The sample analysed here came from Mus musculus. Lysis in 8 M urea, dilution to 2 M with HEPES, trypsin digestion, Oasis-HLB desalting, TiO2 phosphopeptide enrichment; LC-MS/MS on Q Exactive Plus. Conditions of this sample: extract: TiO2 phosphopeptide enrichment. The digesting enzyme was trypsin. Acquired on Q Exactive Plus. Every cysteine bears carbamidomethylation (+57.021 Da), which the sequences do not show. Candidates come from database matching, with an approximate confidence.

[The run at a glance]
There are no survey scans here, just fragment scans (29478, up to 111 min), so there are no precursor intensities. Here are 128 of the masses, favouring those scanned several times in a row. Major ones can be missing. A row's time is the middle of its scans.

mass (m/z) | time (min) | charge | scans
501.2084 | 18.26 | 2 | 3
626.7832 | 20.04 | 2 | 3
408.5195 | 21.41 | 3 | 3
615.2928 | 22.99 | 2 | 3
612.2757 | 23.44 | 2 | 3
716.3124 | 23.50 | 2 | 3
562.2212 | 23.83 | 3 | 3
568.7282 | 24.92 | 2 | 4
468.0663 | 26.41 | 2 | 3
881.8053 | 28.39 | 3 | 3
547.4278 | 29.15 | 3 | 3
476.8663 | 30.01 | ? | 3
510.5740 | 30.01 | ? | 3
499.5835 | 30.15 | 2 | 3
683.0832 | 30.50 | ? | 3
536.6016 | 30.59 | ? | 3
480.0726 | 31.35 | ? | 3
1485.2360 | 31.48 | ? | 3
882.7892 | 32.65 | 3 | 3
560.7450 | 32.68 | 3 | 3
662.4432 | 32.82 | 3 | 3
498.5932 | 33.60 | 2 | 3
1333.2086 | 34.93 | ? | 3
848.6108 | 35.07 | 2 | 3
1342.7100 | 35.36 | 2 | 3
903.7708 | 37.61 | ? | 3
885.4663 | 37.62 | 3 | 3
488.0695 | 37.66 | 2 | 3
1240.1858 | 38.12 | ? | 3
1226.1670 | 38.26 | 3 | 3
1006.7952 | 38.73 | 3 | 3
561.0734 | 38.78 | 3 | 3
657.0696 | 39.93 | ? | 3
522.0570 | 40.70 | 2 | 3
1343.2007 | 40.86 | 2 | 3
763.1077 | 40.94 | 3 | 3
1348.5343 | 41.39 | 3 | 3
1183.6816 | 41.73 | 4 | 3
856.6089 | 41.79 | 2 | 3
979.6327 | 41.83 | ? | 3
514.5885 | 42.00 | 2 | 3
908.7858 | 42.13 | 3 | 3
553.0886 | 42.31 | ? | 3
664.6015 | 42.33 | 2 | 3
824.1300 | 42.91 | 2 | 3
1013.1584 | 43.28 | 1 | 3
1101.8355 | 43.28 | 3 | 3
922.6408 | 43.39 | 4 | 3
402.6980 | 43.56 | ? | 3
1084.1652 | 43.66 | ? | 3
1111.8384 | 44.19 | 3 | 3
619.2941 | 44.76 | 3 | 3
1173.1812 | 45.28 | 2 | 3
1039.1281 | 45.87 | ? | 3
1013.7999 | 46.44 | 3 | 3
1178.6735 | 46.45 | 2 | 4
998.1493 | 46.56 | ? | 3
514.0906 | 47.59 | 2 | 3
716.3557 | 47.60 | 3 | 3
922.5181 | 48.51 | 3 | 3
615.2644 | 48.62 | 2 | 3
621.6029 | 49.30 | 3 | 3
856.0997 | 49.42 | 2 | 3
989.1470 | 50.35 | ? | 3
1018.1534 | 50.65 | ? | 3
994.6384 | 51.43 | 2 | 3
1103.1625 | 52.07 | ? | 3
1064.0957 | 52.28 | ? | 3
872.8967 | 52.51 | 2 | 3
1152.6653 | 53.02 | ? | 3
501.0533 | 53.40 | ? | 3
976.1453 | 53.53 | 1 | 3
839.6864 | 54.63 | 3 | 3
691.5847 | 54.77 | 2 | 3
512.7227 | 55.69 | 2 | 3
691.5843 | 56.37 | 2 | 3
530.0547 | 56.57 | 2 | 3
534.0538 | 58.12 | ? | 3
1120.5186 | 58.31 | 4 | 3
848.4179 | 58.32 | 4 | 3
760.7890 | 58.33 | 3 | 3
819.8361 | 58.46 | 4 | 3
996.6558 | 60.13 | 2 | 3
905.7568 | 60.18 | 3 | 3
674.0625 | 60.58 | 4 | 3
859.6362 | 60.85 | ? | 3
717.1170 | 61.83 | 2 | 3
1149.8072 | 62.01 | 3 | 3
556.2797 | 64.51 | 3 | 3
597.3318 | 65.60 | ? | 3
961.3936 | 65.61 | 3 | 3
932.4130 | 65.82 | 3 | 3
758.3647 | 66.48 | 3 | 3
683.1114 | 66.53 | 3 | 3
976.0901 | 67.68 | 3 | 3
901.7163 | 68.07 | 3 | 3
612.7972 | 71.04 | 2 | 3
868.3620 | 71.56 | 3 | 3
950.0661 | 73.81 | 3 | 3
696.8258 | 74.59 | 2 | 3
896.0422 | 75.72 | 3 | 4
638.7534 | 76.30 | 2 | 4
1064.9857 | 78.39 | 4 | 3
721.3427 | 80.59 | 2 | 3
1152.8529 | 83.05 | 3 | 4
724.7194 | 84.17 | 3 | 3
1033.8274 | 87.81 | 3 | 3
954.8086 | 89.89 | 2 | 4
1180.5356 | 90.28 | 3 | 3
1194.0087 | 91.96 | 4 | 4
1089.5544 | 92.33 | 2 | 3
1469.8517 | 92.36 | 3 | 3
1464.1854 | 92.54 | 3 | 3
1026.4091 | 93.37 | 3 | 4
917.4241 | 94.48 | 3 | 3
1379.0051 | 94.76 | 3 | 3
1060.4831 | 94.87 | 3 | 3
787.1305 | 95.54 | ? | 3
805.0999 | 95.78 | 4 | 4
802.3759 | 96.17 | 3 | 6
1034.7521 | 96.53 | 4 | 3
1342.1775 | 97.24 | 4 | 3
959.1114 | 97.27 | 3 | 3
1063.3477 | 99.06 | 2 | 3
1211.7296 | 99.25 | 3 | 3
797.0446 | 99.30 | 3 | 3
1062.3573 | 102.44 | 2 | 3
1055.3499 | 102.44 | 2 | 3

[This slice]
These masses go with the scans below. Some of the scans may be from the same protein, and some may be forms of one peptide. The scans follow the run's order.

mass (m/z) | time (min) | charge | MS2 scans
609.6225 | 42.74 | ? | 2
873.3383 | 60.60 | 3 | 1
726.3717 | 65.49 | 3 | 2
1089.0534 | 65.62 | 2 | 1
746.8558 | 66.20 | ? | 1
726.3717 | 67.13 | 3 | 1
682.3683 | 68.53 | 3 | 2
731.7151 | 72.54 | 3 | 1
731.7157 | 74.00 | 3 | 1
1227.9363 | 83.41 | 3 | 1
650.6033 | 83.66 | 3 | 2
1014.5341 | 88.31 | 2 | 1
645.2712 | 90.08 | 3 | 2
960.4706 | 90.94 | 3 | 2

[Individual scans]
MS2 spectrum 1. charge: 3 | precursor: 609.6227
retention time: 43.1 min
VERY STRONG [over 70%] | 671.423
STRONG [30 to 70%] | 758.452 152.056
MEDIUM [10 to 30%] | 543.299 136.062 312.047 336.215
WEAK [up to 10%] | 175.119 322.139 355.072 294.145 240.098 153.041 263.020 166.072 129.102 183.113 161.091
Possible identities:
- STS[Phospho]IDTGPTESPASLKR, probability 30%
- S[Phospho]TSIDTGPTESPASLKR, probability 30%
- ST[Phospho]SIDTGPTESPASLKR, probability 15%
- STSIDT[Phospho]GPTESPASLKR, probability 10%
Fragment assignments for the first candidate:
- a2, 161.091
- y1, 175.119
- y6(2+), 336.215
- y10(2+), 543.299
- y6, 671.423
- y7, 758.452

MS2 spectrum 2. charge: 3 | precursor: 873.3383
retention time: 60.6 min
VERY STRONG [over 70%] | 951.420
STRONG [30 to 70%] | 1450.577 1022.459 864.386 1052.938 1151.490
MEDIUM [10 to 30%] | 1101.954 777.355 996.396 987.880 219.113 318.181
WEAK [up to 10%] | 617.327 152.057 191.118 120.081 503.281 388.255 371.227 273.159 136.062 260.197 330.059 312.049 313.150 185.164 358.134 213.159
Possible identities:
- FAVLNDS[Phospho]DKS[Phospho]DDEASSCNDQLK, probability 99%
Fragment assignments:
- immonium F, 120.081
- VL-CO internal, 185.164
- a2, 191.118
- VL internal, 213.159
- b2, 219.113
- y2, 260.197
- b3, 318.181
- NDQ internal, 358.134
- y3-NH3, 371.227
- y3, 388.255
- y4, 503.281
- y5, 617.327
- y6, 777.355
- y7, 864.386
- y8, 951.420
- y9, 1022.459
- y10, 1151.490
- y13-H3PO4, 1450.577

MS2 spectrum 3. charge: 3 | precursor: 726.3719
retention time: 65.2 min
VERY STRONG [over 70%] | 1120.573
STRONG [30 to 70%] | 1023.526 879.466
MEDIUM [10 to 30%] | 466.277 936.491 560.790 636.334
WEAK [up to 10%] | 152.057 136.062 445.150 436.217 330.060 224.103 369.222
Possible identities:
- LS[Phospho]PSPTAPILPSGPSTQPPPR, probability 45%
- LSPS[Phospho]PTAPILPSGPSTQPPPR, probability 40%
Fragment assignments for the first candidate:
- y3, 369.222
- y4, 466.277
- y11(2+), 560.790
- b7-H3PO4, 636.334
- y8, 879.466
- y9, 936.491
- y10, 1023.526
- y11, 1120.573

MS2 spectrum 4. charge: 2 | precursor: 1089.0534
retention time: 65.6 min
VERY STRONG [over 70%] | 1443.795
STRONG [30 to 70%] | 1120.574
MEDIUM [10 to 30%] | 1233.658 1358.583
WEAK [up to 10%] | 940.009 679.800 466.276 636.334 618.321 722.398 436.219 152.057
Possible identities:
- LSPS[Phospho]PTAPILPSGPSTQPPPR, probability 75%
- LS[Phospho]PSPTAPILPSGPSTQPPPR, probability 10%
- LSPSPT[Phospho]APILPSGPSTQPPPR, probability 10%
Fragment assignments for the first candidate:
- y4, 466.276
- b7-H3PO4, 636.334
- y14(2+), 722.398
- y19-H3PO4(2+), 940.009
- y11, 1120.574
- y12, 1233.658
- y14, 1443.795

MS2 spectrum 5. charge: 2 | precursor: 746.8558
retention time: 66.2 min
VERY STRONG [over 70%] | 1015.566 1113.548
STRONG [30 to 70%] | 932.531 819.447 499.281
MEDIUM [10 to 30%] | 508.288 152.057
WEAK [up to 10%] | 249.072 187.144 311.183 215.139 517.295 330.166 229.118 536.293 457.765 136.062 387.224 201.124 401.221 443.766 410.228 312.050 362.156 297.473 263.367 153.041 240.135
Possible identities:
- GPRPQTS[Phospho]LLTLDD, probability 70%
- GPRPQT[Phospho]SLLTLDD, probability 30%
Fragment assignments for the first candidate:
- LT-CO internal, 187.144
- LD-CO internal, 201.124
- LT internal, 215.139
- LD internal, 229.118
- y2, 249.072
- b3, 311.183
- TLD internal, 330.166
- y3, 362.156
- b8-H3PO4(2+), 410.228
- b10-H3PO4(2+), 517.295
- b5, 536.293
- b8-H3PO4, 819.447
- b9-H3PO4, 932.531
- b10-H2O, 1113.548

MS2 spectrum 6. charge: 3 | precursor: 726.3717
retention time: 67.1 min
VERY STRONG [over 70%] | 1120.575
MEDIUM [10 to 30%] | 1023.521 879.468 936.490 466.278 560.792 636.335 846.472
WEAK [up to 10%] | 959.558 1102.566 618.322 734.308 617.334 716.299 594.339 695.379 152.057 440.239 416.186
Possible identities:
- LS[Phospho]PSPTAPILPSGPSTQPPPR, probability 45%
- LSPS[Phospho]PTAPILPSGPSTQPPPR, probability 40%
Fragment assignments for the first candidate:
- y8(2+), 440.239
- y4, 466.278
- y11(2+), 560.792
- y5, 594.339
- y12(2+), 617.334
- b7-H3PO4, 636.335
- y6, 695.379
- b7-H2O, 716.299
- b7, 734.308
- b9-H3PO4, 846.472
- y8, 879.468
- y9, 936.490
- b10-H3PO4, 959.558
- y10, 1023.521
- y11-H2O, 1102.566
- y11, 1120.575

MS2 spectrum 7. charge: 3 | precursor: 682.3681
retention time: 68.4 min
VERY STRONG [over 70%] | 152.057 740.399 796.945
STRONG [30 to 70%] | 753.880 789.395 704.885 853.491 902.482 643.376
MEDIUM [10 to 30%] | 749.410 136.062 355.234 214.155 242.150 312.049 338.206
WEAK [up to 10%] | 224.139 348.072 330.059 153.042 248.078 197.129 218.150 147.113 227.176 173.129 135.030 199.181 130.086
Possible identities:
- QLLLAGLQNAGRS[Phospho]PTNLAK, probability 90%
Fragment assignments:
- y1-NH3, 130.086
- y1, 147.113
- LL-CO internal, 199.181
- a2, 214.155
- y2, 218.150
- b2-H2O, 224.139
- LL internal, 227.176
- b2, 242.150
- b3-NH3, 338.206
- b3, 355.234
- y6, 643.376
- y14-H3PO4(2+), 704.885
- y15-H3PO4(2+), 740.399
- y14(2+), 753.880
- y15(2+), 789.395
- y16-H3PO4(2+), 796.945
- y17-H3PO4(2+), 853.491
- y17(2+), 902.482

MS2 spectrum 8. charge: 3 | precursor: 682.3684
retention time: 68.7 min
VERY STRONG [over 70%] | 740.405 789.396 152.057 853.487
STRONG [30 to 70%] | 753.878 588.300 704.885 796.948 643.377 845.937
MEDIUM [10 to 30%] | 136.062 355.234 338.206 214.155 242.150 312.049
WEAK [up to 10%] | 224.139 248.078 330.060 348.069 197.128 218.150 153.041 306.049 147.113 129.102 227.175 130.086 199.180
The same precursor as scan 7 and at about the same time. Shared peaks include scan 7's b2, b3, y1, y2, y6, y14(2+) and y15(2+).
Possible identities:
- QLLLAGLQNAGRS[Phospho]PTNLAK, probability 90%
Fragment assignments:
- y1-H2O, 129.102
- y1-NH3, 130.086
- y1, 147.113
- LL-CO internal, 199.180
- a2, 214.155
- y2, 218.150
- b2-H2O, 224.139
- LL internal, 227.175
- b2, 242.150
- b3-NH3, 338.206
- b3, 355.234
- y6, 643.377
- y14-H3PO4(2+), 704.885
- y15-H3PO4(2+), 740.405
- y14(2+), 753.878
- y15(2+), 789.396
- y16-H3PO4(2+), 796.948
- y16(2+), 845.937
- y17-H3PO4(2+), 853.487

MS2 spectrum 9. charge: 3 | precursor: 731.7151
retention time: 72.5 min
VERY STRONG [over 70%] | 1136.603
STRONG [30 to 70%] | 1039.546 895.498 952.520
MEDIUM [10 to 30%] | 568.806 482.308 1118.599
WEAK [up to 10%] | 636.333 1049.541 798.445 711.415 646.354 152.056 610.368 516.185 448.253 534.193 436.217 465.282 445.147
Possible identities:
- LS[Phospho]PSPTAPILPSGPSTQPPLR, probability 45%
- LSPS[Phospho]PTAPILPSGPSTQPPLR, probability 40%
- LSPSPT[Phospho]APILPSGPSTQPPLR, probability 5%
Fragment assignments for the first candidate:
- y8(2+), 448.253
- y4-NH3, 465.282
- y4, 482.308
- y11(2+), 568.806
- y5, 610.368
- b7-H3PO4, 636.333
- y6, 711.415
- y7, 798.445
- y8, 895.498
- y9, 952.520
- y10, 1039.546
- y11-H2O, 1118.599
- y11, 1136.603

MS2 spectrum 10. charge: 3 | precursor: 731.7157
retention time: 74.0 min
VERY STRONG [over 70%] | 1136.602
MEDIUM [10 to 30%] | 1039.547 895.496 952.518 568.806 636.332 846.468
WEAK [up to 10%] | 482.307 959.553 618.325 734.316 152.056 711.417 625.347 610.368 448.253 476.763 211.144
Possible identities:
- LS[Phospho]PSPTAPILPSGPSTQPPLR, probability 45%
- LSPS[Phospho]PTAPILPSGPSTQPPLR, probability 40%
- LSPSPT[Phospho]APILPSGPSTQPPLR, probability 5%
Fragment assignments for the first candidate:
- PI internal, 211.144
- y8(2+), 448.253
- y9(2+), 476.763
- y4, 482.307
- y11(2+), 568.806
- y5, 610.368
- y12(2+), 625.347
- b7-H3PO4, 636.332
- y6, 711.417
- b7, 734.316
- b9-H3PO4, 846.468
- y8, 895.496
- y9, 952.518
- b10-H3PO4, 959.553
- y10, 1039.547
- y11, 1136.602

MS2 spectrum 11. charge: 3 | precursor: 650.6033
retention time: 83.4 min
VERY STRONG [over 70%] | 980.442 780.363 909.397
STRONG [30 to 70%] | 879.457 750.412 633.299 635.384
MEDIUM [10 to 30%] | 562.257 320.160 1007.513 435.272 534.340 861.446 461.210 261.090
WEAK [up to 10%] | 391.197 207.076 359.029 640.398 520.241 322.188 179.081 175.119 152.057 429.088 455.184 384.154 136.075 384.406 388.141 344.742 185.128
Possible identities:
- [Acetyl]-AM[Oxidation]GS[Phospho]GGAGSEQEDTVLFR, probability 55%
- [Acetyl]-AM[Oxidation]GSGGAGS[Phospho]EQEDTVLFR, probability 45%
Fragment assignments for the first candidate:
- y1, 175.119
- b2, 261.090
- y2, 322.188
- y3, 435.272
- y4, 534.340
- y5, 635.384
- y6, 750.412
- y7-H2O, 861.446
- y7, 879.457
- y8, 1007.513

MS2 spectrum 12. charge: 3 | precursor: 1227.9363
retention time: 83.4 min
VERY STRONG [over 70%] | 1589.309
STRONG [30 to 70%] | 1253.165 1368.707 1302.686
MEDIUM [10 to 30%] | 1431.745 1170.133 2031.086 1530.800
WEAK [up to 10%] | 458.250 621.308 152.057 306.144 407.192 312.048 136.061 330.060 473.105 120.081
Possible identities:
- SAFTPATATGSSPS[Phospho]PVLGQGEKVEGLQAQALYPWR, probability 80%
- SAFTPATATGSS[Phospho]PSPVLGQGEKVEGLQAQALYPWR, probability 5%
Fragment assignments for the first candidate:
- immonium F, 120.081
- b3, 306.144
- b4, 407.192
- y3, 458.250
- y4, 621.308
- y21(2+), 1170.133
- y23-H3PO4(2+), 1253.165
- y11, 1302.686
- y26-H3PO4(2+), 1368.707
- y12, 1431.745
- y13, 1530.800
- y31-H3PO4(2+), 1589.309

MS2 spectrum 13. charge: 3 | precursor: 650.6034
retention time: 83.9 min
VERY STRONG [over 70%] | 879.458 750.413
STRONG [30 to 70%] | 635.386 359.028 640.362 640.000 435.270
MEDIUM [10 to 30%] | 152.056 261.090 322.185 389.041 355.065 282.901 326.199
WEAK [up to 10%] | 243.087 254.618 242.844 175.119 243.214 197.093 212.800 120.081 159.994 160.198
Possible identities:
- [Acetyl]-AM[Oxidation]GSGGAGS[Phospho]EQEDTVLFR, probability 55%
- [Acetyl]-AM[Oxidation]GS[Phospho]GGAGSEQEDTVLFR, probability 35%
Fragment assignments for the first candidate:
- immonium F, 120.081
- y1, 175.119
- b2-CH4SO, 197.093
- b2, 261.090
- y2, 322.185
- y3, 435.270
- y5, 635.386
- y6, 750.413
- y7, 879.458

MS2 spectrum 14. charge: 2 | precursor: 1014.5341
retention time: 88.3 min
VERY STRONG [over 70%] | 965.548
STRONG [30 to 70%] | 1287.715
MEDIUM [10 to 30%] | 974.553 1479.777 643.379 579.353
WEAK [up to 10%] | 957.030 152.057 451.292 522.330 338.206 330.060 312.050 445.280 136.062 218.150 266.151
Against scan 7, this peptide measures about 17.03 Da lighter. Shared peaks include that scan's y2 and y6. Shifted by that mass: scan 7's b3 to 338.206.
Possible identities:
- [Gln->pyro-Glu]-QLLLAGLQNAGRS[Phospho]PTNLAK, probability 90%
Fragment assignments:
- y2, 218.150
- b3, 338.206
- y4, 445.280
- b4, 451.292
- b5, 522.330
- b6, 579.353
- y6, 643.379
- precursor-H3PO4(2+), 965.548
- b13-H3PO4, 1287.715

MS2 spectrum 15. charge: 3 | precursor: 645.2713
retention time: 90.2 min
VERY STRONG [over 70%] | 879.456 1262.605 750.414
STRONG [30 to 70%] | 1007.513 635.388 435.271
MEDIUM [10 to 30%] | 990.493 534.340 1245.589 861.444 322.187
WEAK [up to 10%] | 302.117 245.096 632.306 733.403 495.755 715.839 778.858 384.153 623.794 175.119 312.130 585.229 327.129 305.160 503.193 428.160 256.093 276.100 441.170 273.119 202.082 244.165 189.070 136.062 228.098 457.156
Possible identities:
- [Acetyl]-AMGSGGAGS[Phospho]EQEDTVLFR, probability 90%
- [Acetyl]-AMGS[Phospho]GGAGSEQEDTVLFR, probability 5%
Fragment assignments for the first candidate:
- y1, 175.119
- MG internal, 189.070
- GSG internal, 202.082
- b2, 245.096
- SGGA internal, 273.119
- MGS internal, 276.100
- b3, 302.117
- y2-NH3, 305.160
- y2, 322.187
- b5-H2O, 428.160
- y3, 435.271
- b6, 503.193
- y4, 534.340
- y5, 635.388
- y6, 750.414
- y7-H2O, 861.444
- y7, 879.456
- y8-NH3, 990.493
- y8, 1007.513
- y11-H3PO4, 1262.605

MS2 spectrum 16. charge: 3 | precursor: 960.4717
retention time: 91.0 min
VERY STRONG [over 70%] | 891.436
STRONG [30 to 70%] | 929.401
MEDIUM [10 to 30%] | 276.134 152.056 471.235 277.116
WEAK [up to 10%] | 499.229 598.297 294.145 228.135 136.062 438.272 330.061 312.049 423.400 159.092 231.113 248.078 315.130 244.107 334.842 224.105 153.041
Possible identities: unidentified

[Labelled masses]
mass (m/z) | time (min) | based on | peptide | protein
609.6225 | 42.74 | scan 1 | STS[Phospho]IDTGPTESPASLKR (site uncertain) | Itsn1
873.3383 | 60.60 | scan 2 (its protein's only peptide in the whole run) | FAVLNDS[Phospho]DKS[Phospho]DDEASSCNDQLK | Ifih1 (rests on one peptide)
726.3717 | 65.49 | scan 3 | LS[Phospho]PSPTAPILPSGPSTQPPPR (site uncertain) | Gag-Pol polyprotein (A0A240FAT1)
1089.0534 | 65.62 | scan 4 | LSPS[Phospho]PTAPILPSGPSTQPPPR (site uncertain) | Gag-Pol polyprotein (A0A240FAT1)
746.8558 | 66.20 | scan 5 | GPRPQTS[Phospho]LLTLDD (site uncertain) | Gag-Pol polyprotein (A0A240FAT1)
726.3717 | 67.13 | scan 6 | LS[Phospho]PSPTAPILPSGPSTQPPPR (site uncertain) | Gag-Pol polyprotein (A0A240FAT1)
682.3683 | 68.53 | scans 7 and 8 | QLLLAGLQNAGRS[Phospho]PTNLAK | Gag-Pol polyprotein (A0A240FAT1)
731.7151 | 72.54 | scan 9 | LS[Phospho]PSPTAPILPSGPSTQPPLR (site uncertain) | a variant or close relative of Gag-Pol polyprotein (A0A240FAT1)
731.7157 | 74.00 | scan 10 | LS[Phospho]PSPTAPILPSGPSTQPPLR (site uncertain) | a variant or close relative of Gag-Pol polyprotein (A0A240FAT1)
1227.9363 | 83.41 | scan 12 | SAFTPATATGSSPS[Phospho]PVLGQGEKVEGLQAQALYPWR (site uncertain) | Itsn1
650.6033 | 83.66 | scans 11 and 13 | [Acetyl]-AM[Oxidation]GS[Phospho]GGAGSEQEDTVLFR (site uncertain) | Smn1
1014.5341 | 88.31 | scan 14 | [Gln->pyro-Glu]-QLLLAGLQNAGRS[Phospho]PTNLAK | Gag-Pol polyprotein (A0A240FAT1)
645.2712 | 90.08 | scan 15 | [Acetyl]-AMGSGGAGS[Phospho]EQEDTVLFR (site uncertain) | Smn1
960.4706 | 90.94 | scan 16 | unassigned | -

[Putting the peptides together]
- Scans 1 and 12: 2 peptides of Intersectin-1 (Itsn1, Q9Z0R4). These scans cover residues 884-918 and 969-985 of its 1714 residues.
- Scans 3, 4, 5, 6, 7, 8, 9, 10 and 14: 4 peptides of Gag-Pol polyprotein (A0A240FAT1) or of its close relatives.